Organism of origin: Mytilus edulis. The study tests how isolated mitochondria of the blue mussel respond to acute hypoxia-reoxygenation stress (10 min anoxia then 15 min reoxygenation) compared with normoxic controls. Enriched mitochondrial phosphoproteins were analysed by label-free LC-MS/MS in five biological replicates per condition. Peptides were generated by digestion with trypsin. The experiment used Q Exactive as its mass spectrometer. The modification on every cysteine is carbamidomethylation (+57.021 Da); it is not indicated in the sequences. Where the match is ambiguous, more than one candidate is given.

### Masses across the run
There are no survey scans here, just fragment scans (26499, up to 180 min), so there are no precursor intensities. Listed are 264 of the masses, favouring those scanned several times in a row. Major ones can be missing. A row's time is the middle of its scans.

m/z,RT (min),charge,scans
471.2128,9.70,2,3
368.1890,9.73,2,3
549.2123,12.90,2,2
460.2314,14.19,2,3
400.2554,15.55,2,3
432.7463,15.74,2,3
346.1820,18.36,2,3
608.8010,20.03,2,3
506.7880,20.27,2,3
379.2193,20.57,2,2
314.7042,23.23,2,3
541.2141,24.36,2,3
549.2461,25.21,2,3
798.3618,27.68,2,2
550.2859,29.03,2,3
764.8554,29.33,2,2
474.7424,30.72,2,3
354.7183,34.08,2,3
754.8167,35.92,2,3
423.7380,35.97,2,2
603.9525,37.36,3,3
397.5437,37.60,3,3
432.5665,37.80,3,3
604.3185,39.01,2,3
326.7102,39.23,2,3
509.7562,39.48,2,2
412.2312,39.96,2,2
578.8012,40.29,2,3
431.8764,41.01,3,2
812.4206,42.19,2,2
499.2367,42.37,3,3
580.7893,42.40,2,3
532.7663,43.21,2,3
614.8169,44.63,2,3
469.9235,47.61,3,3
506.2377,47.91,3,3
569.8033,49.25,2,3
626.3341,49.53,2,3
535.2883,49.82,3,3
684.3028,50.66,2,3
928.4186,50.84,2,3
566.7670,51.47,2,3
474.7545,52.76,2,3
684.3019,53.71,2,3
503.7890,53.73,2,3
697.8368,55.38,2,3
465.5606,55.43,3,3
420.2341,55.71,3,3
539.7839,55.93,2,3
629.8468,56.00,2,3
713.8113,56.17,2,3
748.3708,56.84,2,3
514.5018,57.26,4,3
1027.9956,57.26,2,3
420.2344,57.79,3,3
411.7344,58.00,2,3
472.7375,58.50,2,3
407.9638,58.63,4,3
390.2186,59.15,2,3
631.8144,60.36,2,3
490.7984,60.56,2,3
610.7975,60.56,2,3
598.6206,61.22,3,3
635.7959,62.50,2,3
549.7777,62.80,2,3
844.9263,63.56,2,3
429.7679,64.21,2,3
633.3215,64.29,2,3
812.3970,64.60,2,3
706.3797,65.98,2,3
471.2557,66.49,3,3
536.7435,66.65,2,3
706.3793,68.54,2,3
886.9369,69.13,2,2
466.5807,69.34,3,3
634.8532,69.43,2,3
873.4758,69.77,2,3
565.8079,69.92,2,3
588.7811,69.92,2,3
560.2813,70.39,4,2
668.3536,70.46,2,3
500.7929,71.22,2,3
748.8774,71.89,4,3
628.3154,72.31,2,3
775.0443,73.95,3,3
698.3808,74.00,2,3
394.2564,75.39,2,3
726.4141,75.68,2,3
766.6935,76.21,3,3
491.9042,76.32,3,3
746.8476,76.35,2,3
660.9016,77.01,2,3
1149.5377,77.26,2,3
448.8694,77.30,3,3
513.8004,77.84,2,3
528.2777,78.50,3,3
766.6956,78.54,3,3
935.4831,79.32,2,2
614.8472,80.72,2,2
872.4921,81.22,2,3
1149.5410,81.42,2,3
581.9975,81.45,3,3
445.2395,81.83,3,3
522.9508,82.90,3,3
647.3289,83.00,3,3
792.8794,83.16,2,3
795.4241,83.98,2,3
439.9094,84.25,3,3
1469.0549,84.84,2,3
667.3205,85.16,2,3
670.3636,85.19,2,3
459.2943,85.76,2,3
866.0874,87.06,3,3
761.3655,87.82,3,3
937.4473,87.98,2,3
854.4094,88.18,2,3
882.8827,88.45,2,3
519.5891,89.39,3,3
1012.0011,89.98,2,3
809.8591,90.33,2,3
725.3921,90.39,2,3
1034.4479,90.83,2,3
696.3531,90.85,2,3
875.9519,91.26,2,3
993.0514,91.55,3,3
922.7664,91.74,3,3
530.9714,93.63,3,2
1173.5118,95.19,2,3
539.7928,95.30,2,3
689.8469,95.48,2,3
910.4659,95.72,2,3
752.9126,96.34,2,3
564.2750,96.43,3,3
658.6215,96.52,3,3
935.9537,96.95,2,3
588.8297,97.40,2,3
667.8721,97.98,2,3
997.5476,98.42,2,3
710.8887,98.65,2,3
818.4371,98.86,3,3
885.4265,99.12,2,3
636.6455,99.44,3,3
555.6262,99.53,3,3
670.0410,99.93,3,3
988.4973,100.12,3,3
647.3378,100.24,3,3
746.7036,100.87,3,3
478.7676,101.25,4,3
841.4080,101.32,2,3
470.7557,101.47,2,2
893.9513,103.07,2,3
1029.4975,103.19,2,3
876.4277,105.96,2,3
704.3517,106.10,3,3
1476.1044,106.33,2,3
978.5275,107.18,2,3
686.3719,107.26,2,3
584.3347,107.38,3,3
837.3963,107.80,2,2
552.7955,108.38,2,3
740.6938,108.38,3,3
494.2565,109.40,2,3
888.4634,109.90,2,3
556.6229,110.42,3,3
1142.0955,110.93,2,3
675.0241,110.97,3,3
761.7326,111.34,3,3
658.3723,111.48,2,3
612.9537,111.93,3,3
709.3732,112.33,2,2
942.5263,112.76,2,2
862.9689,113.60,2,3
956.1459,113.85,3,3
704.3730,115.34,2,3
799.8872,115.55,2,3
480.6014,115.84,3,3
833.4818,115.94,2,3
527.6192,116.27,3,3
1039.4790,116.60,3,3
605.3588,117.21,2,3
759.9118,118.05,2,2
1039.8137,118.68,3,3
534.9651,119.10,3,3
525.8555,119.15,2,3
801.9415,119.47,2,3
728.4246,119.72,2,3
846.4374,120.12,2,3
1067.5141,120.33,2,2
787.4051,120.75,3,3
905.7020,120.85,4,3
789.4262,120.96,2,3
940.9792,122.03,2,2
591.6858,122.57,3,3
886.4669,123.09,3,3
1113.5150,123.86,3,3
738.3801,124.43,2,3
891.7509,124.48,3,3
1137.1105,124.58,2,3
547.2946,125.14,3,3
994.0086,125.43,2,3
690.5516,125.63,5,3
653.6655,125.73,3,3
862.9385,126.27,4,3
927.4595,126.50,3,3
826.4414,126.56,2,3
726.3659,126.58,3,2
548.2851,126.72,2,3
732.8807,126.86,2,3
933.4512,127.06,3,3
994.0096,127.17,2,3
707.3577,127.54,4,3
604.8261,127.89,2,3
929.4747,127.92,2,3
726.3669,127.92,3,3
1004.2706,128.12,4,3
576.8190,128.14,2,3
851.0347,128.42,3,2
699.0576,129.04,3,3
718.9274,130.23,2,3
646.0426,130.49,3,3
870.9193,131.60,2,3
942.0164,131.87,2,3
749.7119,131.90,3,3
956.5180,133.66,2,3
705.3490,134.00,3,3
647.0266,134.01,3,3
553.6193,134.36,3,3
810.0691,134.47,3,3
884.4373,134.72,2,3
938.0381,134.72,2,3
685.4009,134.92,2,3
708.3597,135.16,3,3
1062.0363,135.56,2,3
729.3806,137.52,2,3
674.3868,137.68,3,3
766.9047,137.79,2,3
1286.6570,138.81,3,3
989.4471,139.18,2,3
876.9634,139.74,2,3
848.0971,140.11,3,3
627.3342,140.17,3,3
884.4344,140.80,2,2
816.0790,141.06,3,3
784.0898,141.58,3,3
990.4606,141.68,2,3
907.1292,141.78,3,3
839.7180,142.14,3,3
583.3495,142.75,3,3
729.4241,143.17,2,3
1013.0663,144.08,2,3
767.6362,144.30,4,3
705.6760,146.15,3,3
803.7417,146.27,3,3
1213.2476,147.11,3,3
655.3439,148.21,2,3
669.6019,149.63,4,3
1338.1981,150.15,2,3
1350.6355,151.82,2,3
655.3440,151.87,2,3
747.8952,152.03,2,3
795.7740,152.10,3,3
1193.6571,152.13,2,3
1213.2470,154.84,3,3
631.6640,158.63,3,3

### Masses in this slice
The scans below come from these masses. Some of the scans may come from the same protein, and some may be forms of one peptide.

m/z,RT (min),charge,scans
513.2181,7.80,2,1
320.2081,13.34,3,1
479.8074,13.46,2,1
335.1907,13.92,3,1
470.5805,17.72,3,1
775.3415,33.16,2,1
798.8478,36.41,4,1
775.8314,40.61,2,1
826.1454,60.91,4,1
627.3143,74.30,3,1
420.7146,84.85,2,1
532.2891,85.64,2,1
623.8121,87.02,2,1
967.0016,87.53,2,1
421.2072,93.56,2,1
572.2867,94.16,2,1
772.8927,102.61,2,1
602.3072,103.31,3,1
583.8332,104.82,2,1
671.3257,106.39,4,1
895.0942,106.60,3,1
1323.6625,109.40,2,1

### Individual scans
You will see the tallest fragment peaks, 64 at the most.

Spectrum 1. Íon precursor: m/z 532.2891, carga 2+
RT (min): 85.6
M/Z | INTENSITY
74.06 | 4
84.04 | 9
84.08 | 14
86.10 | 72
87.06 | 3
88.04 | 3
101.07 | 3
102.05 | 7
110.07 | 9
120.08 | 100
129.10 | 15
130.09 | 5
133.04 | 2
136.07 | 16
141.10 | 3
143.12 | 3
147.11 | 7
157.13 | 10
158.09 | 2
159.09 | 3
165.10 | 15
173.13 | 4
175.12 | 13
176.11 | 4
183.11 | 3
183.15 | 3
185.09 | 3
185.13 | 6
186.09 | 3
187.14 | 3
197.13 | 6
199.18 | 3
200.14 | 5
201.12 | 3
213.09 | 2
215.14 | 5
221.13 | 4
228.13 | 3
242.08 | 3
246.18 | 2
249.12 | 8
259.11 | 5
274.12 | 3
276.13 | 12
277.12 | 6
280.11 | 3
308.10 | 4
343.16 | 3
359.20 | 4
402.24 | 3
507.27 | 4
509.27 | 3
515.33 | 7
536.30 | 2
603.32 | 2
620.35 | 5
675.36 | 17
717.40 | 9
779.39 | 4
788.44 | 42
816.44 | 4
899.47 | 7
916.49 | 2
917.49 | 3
Candidate sequences:
1. FQLCLQVR (confident)
From: Protein 4.1 homolog,Cytoskeletal protein 4.1,Band 4.1-like protein 1,Band 4.1-like protein 2,Protein 4.1,Band 4.1-like protein 3 (MEDL_32026, A0A8S3SC82)
Fragment assignments: immonium Q-NH3 = 84.04, immonium L/I = 86.10, immonium Q = 101.07, immonium F = 120.08, immonium C(cam) = 133.04, y1-NH3 = 158.09, y1 = 175.12, int QV-CO = 200.14, int QV = 228.13, b2-NH3 = 259.11, int LC = 274.12, b2 = 276.13, y3 = 402.24, y4 = 515.33, y5 = 675.36, y6 = 788.44, y7-NH3 = 899.47, y7 = 916.49

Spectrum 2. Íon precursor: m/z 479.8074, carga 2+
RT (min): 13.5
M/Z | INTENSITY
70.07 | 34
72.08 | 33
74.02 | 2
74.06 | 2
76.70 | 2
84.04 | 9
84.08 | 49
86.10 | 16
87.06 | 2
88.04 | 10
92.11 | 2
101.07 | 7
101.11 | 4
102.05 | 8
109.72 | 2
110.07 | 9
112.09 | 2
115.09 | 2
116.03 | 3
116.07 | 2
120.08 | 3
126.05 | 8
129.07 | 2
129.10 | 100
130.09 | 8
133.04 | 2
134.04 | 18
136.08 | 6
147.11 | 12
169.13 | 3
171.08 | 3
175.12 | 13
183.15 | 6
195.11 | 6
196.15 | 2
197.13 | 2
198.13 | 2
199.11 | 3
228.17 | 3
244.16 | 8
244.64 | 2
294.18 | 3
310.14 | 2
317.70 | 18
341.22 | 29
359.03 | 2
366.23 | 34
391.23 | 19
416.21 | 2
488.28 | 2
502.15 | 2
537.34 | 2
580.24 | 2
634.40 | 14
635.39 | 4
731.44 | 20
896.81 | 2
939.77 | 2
Candidate sequences:
1. KVPPPVPPK (confident)
From: Protein 4.1 homolog,Cytoskeletal protein 4.1,Band 4.1-like protein 1,Band 4.1-like protein 2,Protein 4.1,Band 4.1-like protein 3 (MEDL_32026, A0A8S3SC82)
Fragment assignments: immonium P = 70.07, immonium V = 72.08, immonium K-NH3 = 84.08, a1 = 101.11, y1-H2O = 129.10, y1-NH3 = 130.09, y1 = 147.11, b2 = 228.17, y2 = 244.16, int VPP = 294.18, y6^2 = 317.70, y3 = 341.22, y7^2 = 366.23, int VPPP = 391.23, int PPPVP = 488.28, y5 = 537.34, y6 = 634.40, y7 = 731.44

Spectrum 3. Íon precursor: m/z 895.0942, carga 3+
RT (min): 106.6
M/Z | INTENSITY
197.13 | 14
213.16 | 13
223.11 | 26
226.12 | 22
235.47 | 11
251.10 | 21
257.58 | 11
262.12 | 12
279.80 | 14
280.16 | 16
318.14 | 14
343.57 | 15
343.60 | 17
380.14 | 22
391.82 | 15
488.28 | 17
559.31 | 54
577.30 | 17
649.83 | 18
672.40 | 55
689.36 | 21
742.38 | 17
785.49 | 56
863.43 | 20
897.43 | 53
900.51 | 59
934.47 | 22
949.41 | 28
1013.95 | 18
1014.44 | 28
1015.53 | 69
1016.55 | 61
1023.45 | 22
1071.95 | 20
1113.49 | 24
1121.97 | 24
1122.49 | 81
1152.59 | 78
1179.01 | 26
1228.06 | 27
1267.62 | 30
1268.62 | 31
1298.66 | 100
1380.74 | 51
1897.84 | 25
Candidate sequences:
1. KVVITDEGDDDDLDHDDLLAEAIR selected as M+1 (confident)
From: Protein 4.1 homolog,Cytoskeletal protein 4.1,Band 4.1-like protein 1,Band 4.1-like protein 2,Protein 4.1,Band 4.1-like protein 3 (MEDL_32026, A0A8S3SC82)
Fragment assignments: int VI = 213.16, y5^2 = 280.16, y4 = 488.28, y5 = 559.31, y6 = 672.40, y7 = 785.49, y8 = 900.51, b17^2 = 949.41, y18^2 = 1013.95, y18^2 isotope = 1014.44, y9 = 1015.53, y20-NH3^2 = 1113.49, y20^2 = 1121.97, y10 = 1152.59, y22^2 = 1228.06, y11 = 1267.62, y11 isotope = 1268.62, y12 = 1380.74, y17 = 1897.84

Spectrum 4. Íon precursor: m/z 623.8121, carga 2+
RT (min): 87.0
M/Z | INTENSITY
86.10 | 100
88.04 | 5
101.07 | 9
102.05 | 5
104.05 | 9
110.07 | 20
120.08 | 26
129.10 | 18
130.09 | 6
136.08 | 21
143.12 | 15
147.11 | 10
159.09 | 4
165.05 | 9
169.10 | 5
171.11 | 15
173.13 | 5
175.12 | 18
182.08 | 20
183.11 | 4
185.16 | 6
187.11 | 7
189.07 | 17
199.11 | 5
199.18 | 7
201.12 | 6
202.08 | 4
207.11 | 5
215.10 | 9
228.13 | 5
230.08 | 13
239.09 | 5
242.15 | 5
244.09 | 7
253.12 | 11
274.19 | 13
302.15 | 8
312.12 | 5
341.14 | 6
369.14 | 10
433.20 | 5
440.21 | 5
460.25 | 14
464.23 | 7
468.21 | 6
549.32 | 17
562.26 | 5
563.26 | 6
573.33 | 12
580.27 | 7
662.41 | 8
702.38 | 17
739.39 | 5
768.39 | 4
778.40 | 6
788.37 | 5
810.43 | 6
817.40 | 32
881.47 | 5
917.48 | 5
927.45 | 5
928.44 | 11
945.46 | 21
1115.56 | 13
Candidate sequences:
1. MGLQDELGEVR (probable)
From: Protein 4.1 homolog,Cytoskeletal protein 4.1,Band 4.1-like protein 1,Band 4.1-like protein 2,Protein 4.1,Band 4.1-like protein 3 (MEDL_32026, A0A8S3SC82)
Fragment assignments: immonium L/I = 86.10, immonium D = 88.04, immonium Q = 101.07, immonium E = 102.05, immonium M = 104.05, int GL-CO = 143.12, int GL = 171.11, y1 = 175.12, b2 = 189.07, int LQ = 242.15, int QD = 244.09, y2 = 274.19, b3 = 302.15, y4 = 460.25, y8-H2O^2 = 464.23, y5 = 573.33, y6 = 702.38, y7 = 817.40, y8-H2O = 927.45, y8-NH3 = 928.44, y8 = 945.46, y10 = 1115.56

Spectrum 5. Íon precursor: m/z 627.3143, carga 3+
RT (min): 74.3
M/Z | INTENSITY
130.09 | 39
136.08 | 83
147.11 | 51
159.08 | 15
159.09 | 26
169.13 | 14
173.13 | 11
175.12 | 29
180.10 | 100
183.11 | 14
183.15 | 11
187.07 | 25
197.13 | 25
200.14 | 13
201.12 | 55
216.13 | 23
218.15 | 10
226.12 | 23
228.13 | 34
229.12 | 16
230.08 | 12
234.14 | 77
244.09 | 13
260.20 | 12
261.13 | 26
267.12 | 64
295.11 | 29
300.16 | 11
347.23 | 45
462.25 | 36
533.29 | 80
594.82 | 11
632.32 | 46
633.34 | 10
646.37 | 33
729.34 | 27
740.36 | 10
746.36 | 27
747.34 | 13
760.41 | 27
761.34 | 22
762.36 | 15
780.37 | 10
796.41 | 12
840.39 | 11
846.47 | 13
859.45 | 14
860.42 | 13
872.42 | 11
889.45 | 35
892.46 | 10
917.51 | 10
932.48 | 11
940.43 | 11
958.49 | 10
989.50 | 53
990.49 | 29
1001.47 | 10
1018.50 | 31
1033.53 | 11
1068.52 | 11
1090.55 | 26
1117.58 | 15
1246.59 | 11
Candidate sequences:
1. IM[+15.9949]ENKEVEENLADLSK selected as M+2 (confident)
From: Protein 4.1 homolog,Cytoskeletal protein 4.1,Band 4.1-like protein 1,Band 4.1-like protein 2,Protein 4.1,Band 4.1-like protein 3 (MEDL_32026, A0A8S3SC82)
Fragment assignments: y1-NH3 = 130.09, y1 = 147.11, b2-CH4SO = 197.13, y2-H2O = 216.13, y2 = 234.14, b2 = 261.13, int LAD = 300.16, y3 = 347.23, y4 = 462.25, y5 = 533.29, b5 = 632.32, y6 = 646.37, y7 = 760.41, b6 = 761.34, b7 = 860.42, y8-NH3 = 872.42, y8 = 889.45, y9-NH3 = 1001.47, y9 = 1018.50, y10 = 1117.58

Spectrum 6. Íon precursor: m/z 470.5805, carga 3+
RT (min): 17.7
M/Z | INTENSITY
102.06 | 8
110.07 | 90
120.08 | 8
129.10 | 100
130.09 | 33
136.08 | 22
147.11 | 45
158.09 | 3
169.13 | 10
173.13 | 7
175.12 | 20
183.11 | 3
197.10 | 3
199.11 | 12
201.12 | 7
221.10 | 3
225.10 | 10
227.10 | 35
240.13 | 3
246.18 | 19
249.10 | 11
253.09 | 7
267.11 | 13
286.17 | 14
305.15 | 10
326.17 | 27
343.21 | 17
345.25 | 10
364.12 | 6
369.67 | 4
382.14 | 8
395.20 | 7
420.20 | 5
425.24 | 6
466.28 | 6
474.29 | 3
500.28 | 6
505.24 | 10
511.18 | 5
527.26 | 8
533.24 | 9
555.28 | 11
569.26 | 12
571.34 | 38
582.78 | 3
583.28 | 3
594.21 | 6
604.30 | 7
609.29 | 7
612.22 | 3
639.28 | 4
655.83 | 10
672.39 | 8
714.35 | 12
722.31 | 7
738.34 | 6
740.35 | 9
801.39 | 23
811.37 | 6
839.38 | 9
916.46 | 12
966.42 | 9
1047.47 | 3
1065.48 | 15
Candidate sequences:
1. VKEHDETPEVVK (confident)
From: Protein 4.1 homolog,Cytoskeletal protein 4.1,Band 4.1-like protein 1,Band 4.1-like protein 2,Protein 4.1,Band 4.1-like protein 3 (MEDL_32026, A0A8S3SC82)
Fragment assignments: immonium E = 102.06, immonium H = 110.07, y1-H2O = 129.10, y1-NH3 = 130.09, y1 = 147.11, y3^2 = 173.13, int TP = 199.11, int HD-CO = 225.10, int PE = 227.10, y2 = 246.18, int EH-H2O = 249.10, int HD = 253.09, int EH = 267.11, y5^2 = 286.17, b5^2 = 305.15, int PEV = 326.17, y3 = 345.25, int EHD-H2O = 364.12, b6^2 = 369.67, int EHD = 382.14, int KEH = 395.20, b7^2 = 420.20, int PEVV = 425.24, y4 = 474.29, int EHDE = 511.18, y9^2 = 527.26, b9^2 = 533.24, y5 = 571.34, b10^2 = 582.78, b10^2 isotope = 583.28, b5 = 609.29, y11^2 = 655.83, y6 = 672.39, b6 = 738.34, b7 = 839.38, y8 = 916.46, b9-H2O = 1047.47, b9 = 1065.48

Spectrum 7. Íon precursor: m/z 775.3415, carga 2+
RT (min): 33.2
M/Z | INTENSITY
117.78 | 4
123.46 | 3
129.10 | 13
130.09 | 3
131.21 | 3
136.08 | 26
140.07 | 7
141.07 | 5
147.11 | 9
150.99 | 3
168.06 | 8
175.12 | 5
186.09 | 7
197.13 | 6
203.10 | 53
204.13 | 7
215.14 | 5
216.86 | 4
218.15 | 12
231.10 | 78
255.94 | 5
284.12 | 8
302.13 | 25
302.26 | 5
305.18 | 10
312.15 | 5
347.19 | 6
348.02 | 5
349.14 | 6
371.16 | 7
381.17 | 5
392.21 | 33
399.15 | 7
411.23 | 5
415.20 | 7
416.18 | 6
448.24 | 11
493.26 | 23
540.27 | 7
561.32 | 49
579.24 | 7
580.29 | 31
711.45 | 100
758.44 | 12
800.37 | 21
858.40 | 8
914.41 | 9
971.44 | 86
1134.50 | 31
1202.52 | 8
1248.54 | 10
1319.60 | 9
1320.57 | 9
Candidate sequences:
1. TEANYGNGYSTSTGK (confident)
From: COL8A (MEDL_31704, A0A8S3SIW3)
Fragment assignments: y1-H2O = 129.10, y1-NH3 = 130.09, immonium Y = 136.08, y1 = 147.11, int AN = 186.09, a2 = 203.10, y2 = 204.13, b2 = 231.10, b3-H2O = 284.12, b3 = 302.13, y3 = 305.18, y4 = 392.21, b4-NH3 = 399.15, b4 = 416.18, y5 = 493.26, b5 = 579.24, y6 = 580.29, y8 = 800.37, y9 = 914.41, y10 = 971.44, y11 = 1134.50, y12 = 1248.54, y13 = 1319.60

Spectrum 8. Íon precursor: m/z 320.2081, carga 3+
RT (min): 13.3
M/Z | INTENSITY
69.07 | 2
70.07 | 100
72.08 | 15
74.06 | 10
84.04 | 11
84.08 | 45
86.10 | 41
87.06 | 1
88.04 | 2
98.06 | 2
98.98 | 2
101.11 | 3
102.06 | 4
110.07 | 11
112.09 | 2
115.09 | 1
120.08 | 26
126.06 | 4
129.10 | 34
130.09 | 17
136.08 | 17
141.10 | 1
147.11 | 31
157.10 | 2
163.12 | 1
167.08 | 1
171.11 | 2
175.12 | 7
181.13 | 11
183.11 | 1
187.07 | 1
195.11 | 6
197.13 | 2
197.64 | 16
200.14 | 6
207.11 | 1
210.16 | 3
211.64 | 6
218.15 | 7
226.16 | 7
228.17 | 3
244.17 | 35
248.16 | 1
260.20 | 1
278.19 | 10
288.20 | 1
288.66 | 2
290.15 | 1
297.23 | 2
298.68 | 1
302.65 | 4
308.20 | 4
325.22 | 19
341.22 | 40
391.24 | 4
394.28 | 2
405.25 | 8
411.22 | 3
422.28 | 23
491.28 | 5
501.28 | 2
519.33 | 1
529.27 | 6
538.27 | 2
The same neutral mass as scan 2, at another charge and at about the same time. Recurring here: scan 2's b2, y1, y2 and y3.
Candidate sequences:
1. KVPPPVPPK (confident)
From: Protein 4.1 homolog,Cytoskeletal protein 4.1,Band 4.1-like protein 1,Band 4.1-like protein 2,Protein 4.1,Band 4.1-like protein 3 (MEDL_32026, A0A8S3SC82)
Fragment assignments: immonium P = 70.07, immonium V = 72.08, y1^2 = 74.06, immonium K-NH3 = 84.08, a1 = 101.11, y1-H2O = 129.10, y1-NH3 = 130.09, y1 = 147.11, b3^2 = 163.12, y3^2 = 171.11, int PP = 195.11, int VP = 197.13, b2-H2O = 210.16, b4^2 = 211.64, y2-H2O = 226.16, b2 = 228.17, y2 = 244.17, a3 = 297.23, b3-NH3 = 308.20, b3 = 325.22, y3 = 341.22, int VPPP = 391.24, a4 = 394.28, b4-NH3 = 405.25, b4 = 422.28, b5 = 519.33

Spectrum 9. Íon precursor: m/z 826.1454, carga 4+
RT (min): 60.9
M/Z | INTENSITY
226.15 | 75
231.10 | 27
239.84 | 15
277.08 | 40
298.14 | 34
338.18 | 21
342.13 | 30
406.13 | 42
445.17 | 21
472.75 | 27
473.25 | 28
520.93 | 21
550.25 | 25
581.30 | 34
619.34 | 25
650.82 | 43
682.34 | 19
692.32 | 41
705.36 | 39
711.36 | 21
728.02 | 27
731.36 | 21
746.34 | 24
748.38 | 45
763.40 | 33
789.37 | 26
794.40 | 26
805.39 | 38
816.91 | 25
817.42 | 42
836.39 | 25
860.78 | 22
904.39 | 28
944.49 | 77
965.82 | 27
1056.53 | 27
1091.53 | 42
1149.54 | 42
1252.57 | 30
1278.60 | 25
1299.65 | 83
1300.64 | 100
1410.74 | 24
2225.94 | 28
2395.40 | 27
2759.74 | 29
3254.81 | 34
Candidate sequences:
1. M[+15.9949]EEINLKDEPAEEETPKPEEPVEETNKK selected as M+3 (probable)
From: Protein 4.1 homolog,Cytoskeletal protein 4.1,Band 4.1-like protein 1,Band 4.1-like protein 2,Protein 4.1,Band 4.1-like protein 3 (MEDL_32026, A0A8S3SC82)
Fragment assignments: b2 = 277.08, int EPA = 298.14, b3-CH4SO = 342.13, b3 = 406.13, y8^2 = 472.75, y8^2 isotope = 473.25, int PKPEE = 581.30, y5 = 619.34, b6-CH4SO = 682.34, y12-H2O^2 = 705.36, y6-NH3 = 731.36, b6 = 746.34, y6 = 748.38, y8 = 944.49, y9-NH3 = 1056.53, y11 = 1299.65, y11 isotope = 1300.64

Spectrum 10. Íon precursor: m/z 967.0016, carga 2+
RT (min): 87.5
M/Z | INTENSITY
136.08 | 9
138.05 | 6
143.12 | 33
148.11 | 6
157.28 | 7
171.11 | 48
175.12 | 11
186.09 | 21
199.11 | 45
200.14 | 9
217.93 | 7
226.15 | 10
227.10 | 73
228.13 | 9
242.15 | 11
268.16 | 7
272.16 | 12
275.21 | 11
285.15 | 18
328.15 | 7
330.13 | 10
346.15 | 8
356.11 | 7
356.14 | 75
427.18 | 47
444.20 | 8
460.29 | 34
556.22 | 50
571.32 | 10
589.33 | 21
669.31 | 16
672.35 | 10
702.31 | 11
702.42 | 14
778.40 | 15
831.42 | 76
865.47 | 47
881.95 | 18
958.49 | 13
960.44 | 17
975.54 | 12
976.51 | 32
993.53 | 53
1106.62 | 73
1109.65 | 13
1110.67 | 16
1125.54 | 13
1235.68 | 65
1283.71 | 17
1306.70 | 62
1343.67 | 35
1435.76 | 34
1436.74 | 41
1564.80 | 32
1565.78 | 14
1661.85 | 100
Candidate sequences:
1. GLTPEEAELQYLENAKK (confident)
From: Protein 4.1 homolog,Cytoskeletal protein 4.1,Band 4.1-like protein 1,Band 4.1-like protein 2,Protein 4.1,Band 4.1-like protein 3 (MEDL_32026, A0A8S3SC82)
Fragment assignments: immonium Y = 136.08, a2 = 143.12, b2 = 171.11, int NA = 186.09, int TP = 199.11, int AK = 200.14, int PE = 227.10, int LQ = 242.15, b3 = 272.16, y2 = 275.21, int TPE = 328.15, int EEA = 330.13, int PEE = 356.14, int PEEA = 427.18, y4 = 460.29, int PEEAE = 556.22, y5-H2O = 571.32, y5 = 589.33, int PEEAEL = 669.31, y6 = 702.42, y14^2 = 831.42, y7 = 865.47, y15^2 = 881.95, precursor-NH3^2 = 958.49, y8-H2O = 975.54, y8-NH3 = 976.51, y8 = 993.53, y9 = 1106.62, y10 = 1235.68, y11 = 1306.70, y12 = 1435.76, y13 = 1564.80, y14 = 1661.85

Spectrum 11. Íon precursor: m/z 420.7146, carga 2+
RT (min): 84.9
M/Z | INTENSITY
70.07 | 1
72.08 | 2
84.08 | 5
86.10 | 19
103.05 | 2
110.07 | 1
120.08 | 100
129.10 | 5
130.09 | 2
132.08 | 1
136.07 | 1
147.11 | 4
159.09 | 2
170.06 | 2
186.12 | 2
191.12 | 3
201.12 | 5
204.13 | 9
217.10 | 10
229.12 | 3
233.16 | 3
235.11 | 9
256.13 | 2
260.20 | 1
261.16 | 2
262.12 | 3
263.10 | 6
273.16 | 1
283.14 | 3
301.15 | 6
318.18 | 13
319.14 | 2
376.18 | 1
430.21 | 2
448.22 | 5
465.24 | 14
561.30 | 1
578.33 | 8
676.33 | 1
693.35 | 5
Candidate sequences:
1. FDIFNGK (confident)
From: Protein 4.1 homolog,Cytoskeletal protein 4.1,Band 4.1-like protein 1,Band 4.1-like protein 2,Protein 4.1,Band 4.1-like protein 3 (MEDL_32026, A0A8S3SC82)
Fragment assignments: immonium K-NH3 = 84.08, immonium L/I = 86.10, immonium F = 120.08, y1-H2O = 129.10, y1-NH3 = 130.09, y1 = 147.11, y2-H2O = 186.12, int DI-CO = 201.12, y2 = 204.13, int DI = 229.12, int IF-CO = 233.16, a2 = 235.11, int IF = 261.16, int FN = 262.12, b2 = 263.10, y3-NH3 = 301.15, y3 = 318.18, int FNG = 319.14, b3 = 376.18, y4-NH3 = 448.22, y4 = 465.24, y5-NH3 = 561.30, y5 = 578.33, y6-NH3 = 676.33, y6 = 693.35

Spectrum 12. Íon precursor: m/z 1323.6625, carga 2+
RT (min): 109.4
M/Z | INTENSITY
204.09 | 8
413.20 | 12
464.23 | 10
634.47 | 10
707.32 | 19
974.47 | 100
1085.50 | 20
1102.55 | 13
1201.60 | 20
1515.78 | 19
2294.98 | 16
Candidate sequences:
1. ETSIVEETQISNIVQPAVNETSEK selected as M+1 (probable)
From: Protein 4.1 homolog,Cytoskeletal protein 4.1,Band 4.1-like protein 1,Band 4.1-like protein 2,Protein 4.1,Band 4.1-like protein 3 (MEDL_32026, A0A8S3SC82)
Fragment assignments: b4-H2O = 413.20, y4 = 464.23, y6 = 707.32, y9 = 974.47, y10-NH3 = 1085.50, y10 = 1102.55, y11 = 1201.60, y14 = 1515.78

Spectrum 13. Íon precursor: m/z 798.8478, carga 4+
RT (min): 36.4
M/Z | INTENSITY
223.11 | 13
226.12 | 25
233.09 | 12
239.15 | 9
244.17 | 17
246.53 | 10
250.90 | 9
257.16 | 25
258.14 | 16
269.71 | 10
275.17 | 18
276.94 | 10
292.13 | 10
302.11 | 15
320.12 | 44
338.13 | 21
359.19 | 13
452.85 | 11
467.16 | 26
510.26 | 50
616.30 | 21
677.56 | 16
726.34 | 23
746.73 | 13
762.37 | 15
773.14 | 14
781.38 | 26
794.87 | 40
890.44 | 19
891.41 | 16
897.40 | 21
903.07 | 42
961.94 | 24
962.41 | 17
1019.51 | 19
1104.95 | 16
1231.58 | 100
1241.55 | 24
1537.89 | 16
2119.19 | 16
Candidate sequences:
1. YSSM[+15.9949]PQTNNTEGYNHGYPDEKDRTDQK selected as M+1 (probable)
From: Protein 4.1 homolog,Cytoskeletal protein 4.1,Band 4.1-like protein 1,Band 4.1-like protein 2,Protein 4.1,Band 4.1-like protein 3 (MEDL_32026, A0A8S3SC82)
Fragment assignments: a2 = 223.11, int PQ = 226.12, b2-H2O = 233.09, y2-H2O = 257.16, y2-NH3 = 258.14, y2 = 275.17, b3-H2O = 320.12, b3 = 338.13, b4-H2O = 467.16, y8^2 = 510.26, y10^2 = 616.30, y12^2 = 726.34, y6 = 762.37, y13^2 = 794.87, y23^3 = 903.07, y16^2 = 961.94, y8 = 1019.51, y10 = 1231.58, y21^2 = 1241.55

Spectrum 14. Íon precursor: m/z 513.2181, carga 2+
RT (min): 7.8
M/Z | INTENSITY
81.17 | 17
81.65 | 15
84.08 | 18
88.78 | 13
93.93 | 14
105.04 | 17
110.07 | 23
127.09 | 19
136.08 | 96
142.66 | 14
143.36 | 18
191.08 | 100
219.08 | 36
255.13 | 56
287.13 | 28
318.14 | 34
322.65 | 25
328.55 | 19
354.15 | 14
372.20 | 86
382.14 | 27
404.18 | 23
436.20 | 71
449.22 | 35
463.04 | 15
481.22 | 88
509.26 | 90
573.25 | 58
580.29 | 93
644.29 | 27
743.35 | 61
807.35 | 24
Candidate sequences:
1. M[+15.9949]AYAHGM[+15.9949]GR (confident)
From: a variant or close relative of Failed axon connections homolog (MEDL_43008, A0A8S3TF18)
Fragment assignments: immonium H = 110.07, immonium Y = 136.08, a2 = 191.08, b2 = 219.08, y5-CH4SO^2 = 255.13, y5^2 = 287.13, b3-CH4SO = 318.14, y6^2 = 322.65, a3 = 354.15, y4-CH4SO = 372.20, b3 = 382.14, y7^2 = 404.18, y4 = 436.20, precursor-CH4SO^2 = 481.22, y5-CH4SO = 509.26, y5 = 573.25, y6-CH4SO = 580.29, y6 = 644.29, y7-CH4SO = 743.35, y7 = 807.35

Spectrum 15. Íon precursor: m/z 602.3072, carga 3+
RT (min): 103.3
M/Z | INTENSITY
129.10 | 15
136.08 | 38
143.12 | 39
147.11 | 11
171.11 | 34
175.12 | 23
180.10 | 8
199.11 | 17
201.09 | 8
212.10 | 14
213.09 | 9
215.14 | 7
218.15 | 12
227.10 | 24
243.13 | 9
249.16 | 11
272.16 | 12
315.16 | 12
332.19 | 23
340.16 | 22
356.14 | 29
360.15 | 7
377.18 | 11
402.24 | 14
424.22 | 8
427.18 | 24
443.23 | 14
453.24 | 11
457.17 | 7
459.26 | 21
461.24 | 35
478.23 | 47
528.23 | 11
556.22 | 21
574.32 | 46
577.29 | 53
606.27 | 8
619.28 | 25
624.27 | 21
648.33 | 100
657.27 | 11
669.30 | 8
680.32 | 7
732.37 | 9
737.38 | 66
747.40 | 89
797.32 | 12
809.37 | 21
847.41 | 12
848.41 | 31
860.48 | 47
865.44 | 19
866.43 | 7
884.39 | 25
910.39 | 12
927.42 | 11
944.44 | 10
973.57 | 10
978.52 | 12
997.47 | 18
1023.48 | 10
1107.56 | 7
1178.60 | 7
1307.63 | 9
Against scan 10, this peptide measures about 128.09 Da lighter. The peaks in common include that scan's b2 and b3. Shifted by that mass: that scan's y2 to 147.11 (y1 here), y4 to 332.19 (y3 here), y5 to 461.24 (y4 here), y6 to 574.32 (y5 here), y7 to 737.38 (y6 here).
Candidate sequences:
1. GLTPEEAELQYLENAK (probable)
From: Protein 4.1 homolog,Cytoskeletal protein 4.1,Band 4.1-like protein 1,Band 4.1-like protein 2,Protein 4.1,Band 4.1-like protein 3 (MEDL_32026, A0A8S3SC82)
Fragment assignments: y1-H2O = 129.10, immonium Y = 136.08, a2 = 143.12, y1 = 147.11, b2 = 171.11, y2 = 218.15, b3 = 272.16, y3-NH3 = 315.16, y3 = 332.19, int PEE = 356.14, y7-H2O^2 = 424.22, y4-H2O = 443.23, y4 = 461.24, int PEEAE = 556.22, y5 = 574.32, int PEEAEL = 669.30, b7-H2O = 680.32, y6 = 737.38, b8-H2O = 809.37, y7-NH3 = 848.41, y7 = 865.44, y8 = 978.52, y9 = 1107.56, y10 = 1178.60, y11 = 1307.63

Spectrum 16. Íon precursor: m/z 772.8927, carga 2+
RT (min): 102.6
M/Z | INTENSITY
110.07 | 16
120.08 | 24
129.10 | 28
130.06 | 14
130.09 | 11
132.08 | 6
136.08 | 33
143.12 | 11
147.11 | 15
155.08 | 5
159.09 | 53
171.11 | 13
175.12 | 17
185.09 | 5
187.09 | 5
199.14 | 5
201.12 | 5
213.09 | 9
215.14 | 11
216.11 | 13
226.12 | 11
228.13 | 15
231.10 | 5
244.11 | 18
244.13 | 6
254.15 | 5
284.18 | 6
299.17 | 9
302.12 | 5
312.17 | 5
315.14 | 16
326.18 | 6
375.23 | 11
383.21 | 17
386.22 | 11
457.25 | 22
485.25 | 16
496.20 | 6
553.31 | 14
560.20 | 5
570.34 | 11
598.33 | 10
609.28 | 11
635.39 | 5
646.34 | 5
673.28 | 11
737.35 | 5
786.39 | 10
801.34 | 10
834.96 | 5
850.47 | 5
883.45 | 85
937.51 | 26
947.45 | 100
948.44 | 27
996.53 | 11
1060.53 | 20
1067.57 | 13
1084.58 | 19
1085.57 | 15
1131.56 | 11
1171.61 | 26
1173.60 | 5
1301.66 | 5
Candidate sequences:
1. GLGWALPGM[+15.9949]EELQK (confident)
From: Protein 4.1 homolog,Cytoskeletal protein 4.1,Band 4.1-like protein 1,Band 4.1-like protein 2,Protein 4.1,Band 4.1-like protein 3 (MEDL_32026, A0A8S3SC82)
Fragment assignments: y1-H2O = 129.10, y1-NH3 = 130.09, a2 = 143.12, y1 = 147.11, immonium W = 159.09, b2 = 171.11, b3 = 228.13, int PGM[+15.9949] = 302.12, int GWA = 315.14, a5 = 457.25, b5 = 485.25, int PGM[+15.9949]EE = 560.20, a6 = 570.34, b6 = 598.33, y5 = 646.34, y7-CH4SO = 786.39, y8-CH4SO = 883.45, y8 = 947.45, y9-CH4SO = 996.53, y9 = 1060.53, y10-CH4SO = 1067.57, y10 = 1131.56
Likely also present: AATESFSSQFLSLR/2 at m/z 772.39, with y1 = 175.12, b3 = 244.13, y3 = 375.23, y5 = 635.39, y7 = 850.47, y8 = 937.51, y9 = 1084.58, y10 = 1171.61

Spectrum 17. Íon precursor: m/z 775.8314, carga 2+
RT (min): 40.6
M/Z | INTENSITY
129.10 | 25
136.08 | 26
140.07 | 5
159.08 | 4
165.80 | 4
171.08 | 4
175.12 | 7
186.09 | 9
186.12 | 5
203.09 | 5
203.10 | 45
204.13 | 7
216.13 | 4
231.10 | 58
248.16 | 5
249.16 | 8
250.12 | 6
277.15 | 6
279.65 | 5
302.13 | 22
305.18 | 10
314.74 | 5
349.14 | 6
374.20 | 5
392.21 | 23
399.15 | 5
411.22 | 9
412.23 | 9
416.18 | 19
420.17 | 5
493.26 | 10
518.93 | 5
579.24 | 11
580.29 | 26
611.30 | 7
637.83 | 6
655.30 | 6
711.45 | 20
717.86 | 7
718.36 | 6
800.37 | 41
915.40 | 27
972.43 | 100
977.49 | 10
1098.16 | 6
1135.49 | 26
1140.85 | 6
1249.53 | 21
Compared with scan 7, the neutral mass is about 0.98 Da heavier. Shared peaks include scan 7's b4, b5, y2, y3, y4, y5, y6 and y8. Shifted by that mass: scan 7's y9 to 915.40, y10 to 972.43, y11 to 1135.49, y12 to 1249.53.
Candidate sequences:
1. TEANYGN[+0.9840]GYSTSTGK (confident)
From: COL8A (MEDL_31704, A0A8S3SIW3)
Fragment assignments: y1-H2O = 129.10, immonium Y = 136.08, int TG = 159.08, int AN = 186.09, y2-H2O = 186.12, a2 = 203.10, y2 = 204.13, b2 = 231.10, b3 = 302.13, y3 = 305.18, y4-H2O = 374.20, y4 = 392.21, b4-NH3 = 399.15, b4 = 416.18, y5 = 493.26, b5 = 579.24, y6 = 580.29, y8 = 800.37, y9 = 915.40, y10 = 972.43, y11 = 1135.49, y12 = 1249.53

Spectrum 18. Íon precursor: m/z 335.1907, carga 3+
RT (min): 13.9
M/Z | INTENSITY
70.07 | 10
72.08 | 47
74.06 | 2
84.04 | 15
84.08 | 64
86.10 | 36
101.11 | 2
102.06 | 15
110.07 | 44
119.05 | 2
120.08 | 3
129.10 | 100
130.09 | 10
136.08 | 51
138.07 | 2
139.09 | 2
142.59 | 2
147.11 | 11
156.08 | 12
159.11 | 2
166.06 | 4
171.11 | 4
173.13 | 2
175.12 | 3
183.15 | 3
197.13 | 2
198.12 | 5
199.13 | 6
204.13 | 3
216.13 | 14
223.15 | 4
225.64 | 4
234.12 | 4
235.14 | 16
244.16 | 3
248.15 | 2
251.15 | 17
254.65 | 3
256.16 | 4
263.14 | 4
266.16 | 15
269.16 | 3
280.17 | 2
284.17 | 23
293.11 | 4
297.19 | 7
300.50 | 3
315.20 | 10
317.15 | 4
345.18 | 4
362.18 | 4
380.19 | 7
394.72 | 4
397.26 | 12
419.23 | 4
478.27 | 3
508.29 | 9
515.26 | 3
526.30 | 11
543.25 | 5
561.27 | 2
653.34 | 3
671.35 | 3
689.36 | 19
Candidate sequences:
1. SKVYELHK (confident)
From: Protein 4.1 homolog,Cytoskeletal protein 4.1,Band 4.1-like protein 1,Band 4.1-like protein 2,Protein 4.1,Band 4.1-like protein 3 (MEDL_32026, A0A8S3SC82)
Fragment assignments: immonium V = 72.08, y1^2 = 74.06, immonium E-H2O = 84.04, immonium K-NH3 = 84.08, immonium L/I = 86.10, immonium K = 101.11, immonium E = 102.06, immonium H = 110.07, y1-H2O = 129.10, y1-NH3 = 130.09, immonium Y = 136.08, y2^2 = 142.59, y1 = 147.11, b2-H2O = 198.12, y3^2 = 199.13, b2 = 216.13, int LH-CO = 223.15, int VY-CO = 235.14, int LH = 251.15, y4-H2O^2 = 254.65, int VY = 263.14, y2-H2O = 266.16, y2 = 284.17, int YE = 293.11, b3-H2O = 297.19, b3 = 315.20, y5^2 = 345.18, int ELH-H2O = 362.18, int ELH = 380.19, y6^2 = 394.72, y3 = 397.26, b4 = 478.27, y4-H2O = 508.29, y4 = 526.30, int YELH = 543.25, y5-H2O = 671.35, y5 = 689.36

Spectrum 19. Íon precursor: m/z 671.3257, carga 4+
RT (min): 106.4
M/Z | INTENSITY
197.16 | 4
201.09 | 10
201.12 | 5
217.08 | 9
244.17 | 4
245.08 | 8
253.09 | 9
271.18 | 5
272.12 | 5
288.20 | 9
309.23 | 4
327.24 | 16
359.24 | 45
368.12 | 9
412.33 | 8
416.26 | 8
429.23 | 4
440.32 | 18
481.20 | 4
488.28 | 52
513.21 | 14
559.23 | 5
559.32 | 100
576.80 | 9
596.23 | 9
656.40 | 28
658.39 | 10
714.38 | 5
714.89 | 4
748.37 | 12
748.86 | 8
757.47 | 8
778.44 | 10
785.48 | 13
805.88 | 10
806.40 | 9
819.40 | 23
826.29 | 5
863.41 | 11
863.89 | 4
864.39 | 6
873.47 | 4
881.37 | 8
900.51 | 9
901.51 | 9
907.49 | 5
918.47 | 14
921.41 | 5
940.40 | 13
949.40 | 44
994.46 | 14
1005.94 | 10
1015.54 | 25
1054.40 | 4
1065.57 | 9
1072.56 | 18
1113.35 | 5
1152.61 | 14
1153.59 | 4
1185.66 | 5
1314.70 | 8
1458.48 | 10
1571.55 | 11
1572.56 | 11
Candidate sequences:
1. KVVITDEGDDDDLDHDDLLAEAIR (confident)
From: Protein 4.1 homolog,Cytoskeletal protein 4.1,Band 4.1-like protein 1,Band 4.1-like protein 2,Protein 4.1,Band 4.1-like protein 3 (MEDL_32026, A0A8S3SC82)
Fragment assignments: int AE = 201.09, int TD = 217.08, int DE = 245.08, int DH = 253.09, y2-NH3 = 271.18, int AEA = 272.12, y2 = 288.20, b3-H2O = 309.23, b3 = 327.24, y3 = 359.24, int DHD = 368.12, a4 = 412.33, int VITD = 429.23, b4 = 440.32, int DLDH = 481.20, y4 = 488.28, y5 = 559.32, y10^2 = 576.80, b6 = 656.40, y13^2 = 748.37, y7 = 785.48, y14^2 = 805.88, y15^2 = 863.41, y8 = 900.51, y8 isotope = 901.51, b17-H2O^2 = 940.40, b17^2 = 949.40, b18^2 = 1005.94, y9 = 1015.54, y10 = 1152.61
Likely also present: DM[+15.9949]HIPVGDLVVGDICQVK/3 at m/z 671.00, with b4 = 513.21, y7 = 819.40, y8 = 918.47, b9 = 994.46

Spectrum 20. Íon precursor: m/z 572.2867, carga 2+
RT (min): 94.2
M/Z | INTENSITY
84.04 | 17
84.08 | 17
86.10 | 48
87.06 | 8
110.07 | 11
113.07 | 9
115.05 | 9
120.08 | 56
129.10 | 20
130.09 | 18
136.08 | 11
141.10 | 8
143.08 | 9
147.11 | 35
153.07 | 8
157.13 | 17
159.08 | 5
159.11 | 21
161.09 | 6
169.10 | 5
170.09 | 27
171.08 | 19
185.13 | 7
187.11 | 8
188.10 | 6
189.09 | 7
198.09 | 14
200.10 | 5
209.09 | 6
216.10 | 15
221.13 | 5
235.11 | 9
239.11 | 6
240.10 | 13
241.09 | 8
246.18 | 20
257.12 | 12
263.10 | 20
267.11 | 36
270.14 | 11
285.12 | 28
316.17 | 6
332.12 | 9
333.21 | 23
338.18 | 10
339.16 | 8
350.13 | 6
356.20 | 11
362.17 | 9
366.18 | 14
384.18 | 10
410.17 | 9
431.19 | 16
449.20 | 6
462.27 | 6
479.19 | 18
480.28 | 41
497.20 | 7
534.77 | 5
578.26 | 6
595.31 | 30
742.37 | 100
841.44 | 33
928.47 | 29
Candidate sequences:
1. GGTSVFDFSVK (confident)
From: Protein 4.1 homolog,Cytoskeletal protein 4.1,Band 4.1-like protein 1,Band 4.1-like protein 2,Protein 4.1,Band 4.1-like protein 3 (MEDL_32026, A0A8S3SC82)
Fragment assignments: immonium K-NH3 = 84.08, a2 = 87.06, b2 = 115.05, immonium F = 120.08, y1-H2O = 129.10, y1-NH3 = 130.09, y1 = 147.11, int GT = 159.08, int SV-CO = 159.11, int TS-CO = 161.09, int SV-H2O = 169.10, int TS-H2O = 171.08, int SV = 187.11, a3 = 188.10, int TS = 189.09, b3-H2O = 198.09, b3 = 216.10, int FS = 235.11, y2 = 246.18, int FD = 263.10, b4-H2O = 285.12, int DFS-H2O = 332.12, y3 = 333.21, int DFS = 350.13, int VFD = 362.17, b5-H2O = 384.18, int FDF = 410.17, int SVFD = 449.20, y4-H2O = 462.27, y4 = 480.28, int FDFS = 497.20, y10-H2O^2 = 534.77, y5 = 595.31, y6 = 742.37, y7 = 841.44, y8 = 928.47

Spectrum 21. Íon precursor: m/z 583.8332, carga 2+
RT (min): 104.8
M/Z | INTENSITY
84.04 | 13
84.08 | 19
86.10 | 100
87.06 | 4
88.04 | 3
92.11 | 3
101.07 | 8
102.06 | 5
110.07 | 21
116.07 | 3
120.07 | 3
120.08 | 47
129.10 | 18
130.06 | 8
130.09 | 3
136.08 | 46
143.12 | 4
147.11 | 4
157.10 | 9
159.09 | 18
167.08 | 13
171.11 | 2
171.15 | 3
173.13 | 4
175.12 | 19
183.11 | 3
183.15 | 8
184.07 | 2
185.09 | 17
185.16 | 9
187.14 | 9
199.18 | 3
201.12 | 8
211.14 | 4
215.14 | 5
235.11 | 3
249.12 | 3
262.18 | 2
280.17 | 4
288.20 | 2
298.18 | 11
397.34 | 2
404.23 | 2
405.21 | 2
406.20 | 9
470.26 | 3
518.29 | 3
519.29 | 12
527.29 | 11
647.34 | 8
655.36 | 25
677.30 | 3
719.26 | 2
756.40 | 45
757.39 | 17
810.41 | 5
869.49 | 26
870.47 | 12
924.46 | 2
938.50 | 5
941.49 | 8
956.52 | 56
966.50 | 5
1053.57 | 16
Candidate sequences:
1. IPSLTGYFIR (confident)
From: Failed axon connections homolog (MEDL_43008, A0A8S3TF18)
Fragment assignments: immonium L/I = 86.10, immonium F = 120.08, immonium Y = 136.08, int PS-CO = 157.10, int PS-H2O = 167.08, int SL-CO = 173.13, y1 = 175.12, int SL-H2O = 183.11, a2 = 183.15, int PS = 185.09, int LT-CO = 187.14, int SL = 201.12, b2 = 211.14, int LT = 215.14, b3-H2O = 280.17, y2 = 288.20, b3 = 298.18, y9-H2O^2 = 518.29, y9^2 = 527.29, y5 = 655.36, y6 = 756.40, y7 = 869.49, y8-H2O = 938.50, y8 = 956.52, y9 = 1053.57

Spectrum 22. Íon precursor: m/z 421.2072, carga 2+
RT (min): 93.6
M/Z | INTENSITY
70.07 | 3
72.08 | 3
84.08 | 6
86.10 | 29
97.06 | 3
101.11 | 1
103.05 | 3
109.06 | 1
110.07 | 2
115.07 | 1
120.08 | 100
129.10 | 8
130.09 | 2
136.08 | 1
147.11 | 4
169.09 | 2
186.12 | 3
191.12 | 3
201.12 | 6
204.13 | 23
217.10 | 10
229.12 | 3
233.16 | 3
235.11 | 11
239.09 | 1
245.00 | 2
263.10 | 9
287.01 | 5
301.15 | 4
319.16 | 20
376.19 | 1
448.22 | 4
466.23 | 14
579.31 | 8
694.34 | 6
Compared with scan 11, the neutral mass is about 0.99 Da heavier. Shared peaks include that scan's b2, b3, y1 and y2. Moved by the same mass: that scan's y3 to 319.16, y4 to 466.23, y5 to 579.31, y6 to 694.34.
Candidate sequences:
1. FDIFN[+0.9840]GK (confident)
From: Protein 4.1 homolog,Cytoskeletal protein 4.1,Band 4.1-like protein 1,Band 4.1-like protein 2,Protein 4.1,Band 4.1-like protein 3 (MEDL_32026, A0A8S3SC82)
Fragment assignments: immonium K-NH3 = 84.08, immonium L/I = 86.10, immonium K = 101.11, immonium F = 120.08, y1-H2O = 129.10, y1-NH3 = 130.09, y1 = 147.11, y2-H2O = 186.12, int DI-CO = 201.12, y2 = 204.13, int DI = 229.12, a2 = 235.11, b2 = 263.10, y3-H2O = 301.15, y3 = 319.16, b3 = 376.19, y4-H2O = 448.22, y4 = 466.23, y5 = 579.31, y6 = 694.34

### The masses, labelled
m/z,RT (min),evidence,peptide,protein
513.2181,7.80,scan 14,M[+15.9949]AYAHGM[+15.9949]GR,a variant or close relative of Failed axon connections homolog (A0A8S3TF18)
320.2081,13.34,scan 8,KVPPPVPPK,"Protein 4.1 homolog,Cytoskeletal protein 4.1,Band 4.1-like protein 1,Band 4.1-like protein 2,Protein 4.1,Band 4.1-like protein 3 (A0A8S3SC82)"
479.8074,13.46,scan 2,KVPPPVPPK,"Protein 4.1 homolog,Cytoskeletal protein 4.1,Band 4.1-like protein 1,Band 4.1-like protein 2,Protein 4.1,Band 4.1-like protein 3 (A0A8S3SC82)"
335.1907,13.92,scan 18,SKVYELHK,"Protein 4.1 homolog,Cytoskeletal protein 4.1,Band 4.1-like protein 1,Band 4.1-like protein 2,Protein 4.1,Band 4.1-like protein 3 (A0A8S3SC82)"
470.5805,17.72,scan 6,VKEHDETPEVVK,"Protein 4.1 homolog,Cytoskeletal protein 4.1,Band 4.1-like protein 1,Band 4.1-like protein 2,Protein 4.1,Band 4.1-like protein 3 (A0A8S3SC82)"
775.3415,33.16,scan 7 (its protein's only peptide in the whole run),TEANYGNGYSTSTGK,COL8A (A0A8S3SIW3) (rests on one peptide)
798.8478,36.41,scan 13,YSSM[+15.9949]PQTNNTEGYNHGYPDEKDRTDQK selected as M+1,"Protein 4.1 homolog,Cytoskeletal protein 4.1,Band 4.1-like protein 1,Band 4.1-like protein 2,Protein 4.1,Band 4.1-like protein 3 (A0A8S3SC82)"
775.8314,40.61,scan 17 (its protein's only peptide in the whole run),TEANYGN[+0.9840]GYSTSTGK,COL8A (A0A8S3SIW3) (rests on one peptide)
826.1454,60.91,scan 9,M[+15.9949]EEINLKDEPAEEETPKPEEPVEETNKK selected as M+3,"Protein 4.1 homolog,Cytoskeletal protein 4.1,Band 4.1-like protein 1,Band 4.1-like protein 2,Protein 4.1,Band 4.1-like protein 3 (A0A8S3SC82)"
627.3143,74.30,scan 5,IM[+15.9949]ENKEVEENLADLSK selected as M+2,"Protein 4.1 homolog,Cytoskeletal protein 4.1,Band 4.1-like protein 1,Band 4.1-like protein 2,Protein 4.1,Band 4.1-like protein 3 (A0A8S3SC82)"
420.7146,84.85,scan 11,FDIFNGK,"Protein 4.1 homolog,Cytoskeletal protein 4.1,Band 4.1-like protein 1,Band 4.1-like protein 2,Protein 4.1,Band 4.1-like protein 3 (A0A8S3SC82)"
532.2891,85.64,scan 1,FQLCLQVR,"Protein 4.1 homolog,Cytoskeletal protein 4.1,Band 4.1-like protein 1,Band 4.1-like protein 2,Protein 4.1,Band 4.1-like protein 3 (A0A8S3SC82)"
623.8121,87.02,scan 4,MGLQDELGEVR,"Protein 4.1 homolog,Cytoskeletal protein 4.1,Band 4.1-like protein 1,Band 4.1-like protein 2,Protein 4.1,Band 4.1-like protein 3 (A0A8S3SC82)"
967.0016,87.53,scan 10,GLTPEEAELQYLENAKK,"Protein 4.1 homolog,Cytoskeletal protein 4.1,Band 4.1-like protein 1,Band 4.1-like protein 2,Protein 4.1,Band 4.1-like protein 3 (A0A8S3SC82)"
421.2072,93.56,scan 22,FDIFN[+0.9840]GK,"Protein 4.1 homolog,Cytoskeletal protein 4.1,Band 4.1-like protein 1,Band 4.1-like protein 2,Protein 4.1,Band 4.1-like protein 3 (A0A8S3SC82)"
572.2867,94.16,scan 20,GGTSVFDFSVK,"Protein 4.1 homolog,Cytoskeletal protein 4.1,Band 4.1-like protein 1,Band 4.1-like protein 2,Protein 4.1,Band 4.1-like protein 3 (A0A8S3SC82)"
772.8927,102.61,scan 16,GLGWALPGM[+15.9949]EELQK,"Protein 4.1 homolog,Cytoskeletal protein 4.1,Band 4.1-like protein 1,Band 4.1-like protein 2,Protein 4.1,Band 4.1-like protein 3 (A0A8S3SC82)"
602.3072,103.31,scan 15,GLTPEEAELQYLENAK,"Protein 4.1 homolog,Cytoskeletal protein 4.1,Band 4.1-like protein 1,Band 4.1-like protein 2,Protein 4.1,Band 4.1-like protein 3 (A0A8S3SC82)"
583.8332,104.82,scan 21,IPSLTGYFIR,Failed axon connections homolog (A0A8S3TF18)
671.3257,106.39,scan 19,KVVITDEGDDDDLDHDDLLAEAIR,"Protein 4.1 homolog,Cytoskeletal protein 4.1,Band 4.1-like protein 1,Band 4.1-like protein 2,Protein 4.1,Band 4.1-like protein 3 (A0A8S3SC82)"
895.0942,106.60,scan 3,KVVITDEGDDDDLDHDDLLAEAIR selected as M+1,"Protein 4.1 homolog,Cytoskeletal protein 4.1,Band 4.1-like protein 1,Band 4.1-like protein 2,Protein 4.1,Band 4.1-like protein 3 (A0A8S3SC82)"
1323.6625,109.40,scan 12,ETSIVEETQISNIVQPAVNETSEK selected as M+1,"Protein 4.1 homolog,Cytoskeletal protein 4.1,Band 4.1-like protein 1,Band 4.1-like protein 2,Protein 4.1,Band 4.1-like protein 3 (A0A8S3SC82)"

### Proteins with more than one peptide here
- Scans 1, 2, 3, 4, 5, 6, 8, 9, 10, 11, 12, 13, 15, 16, 18, 19, 20 and 22: 15 peptides of Protein 4.1 homolog,Cytoskeletal protein 4.1,Band 4.1-like protein 1,Band 4.1-like protein 2,Protein 4.1,Band 4.1-like protein 3 (MEDL_32026, A0A8S3SC82). These scans cover residues 284-294, 310-324, 377-384, 388-404, 545-571, 780-803, 882-897, 1189-1199, 1282-1293, 1439-1466, 1548-1561, 1676-1684 and 1784-1807 of its 1837 residues.
- Scans 14 and 21: 2 peptides of Failed axon connections homolog (MEDL_43008, A0A8S3TF18) or of its close relatives.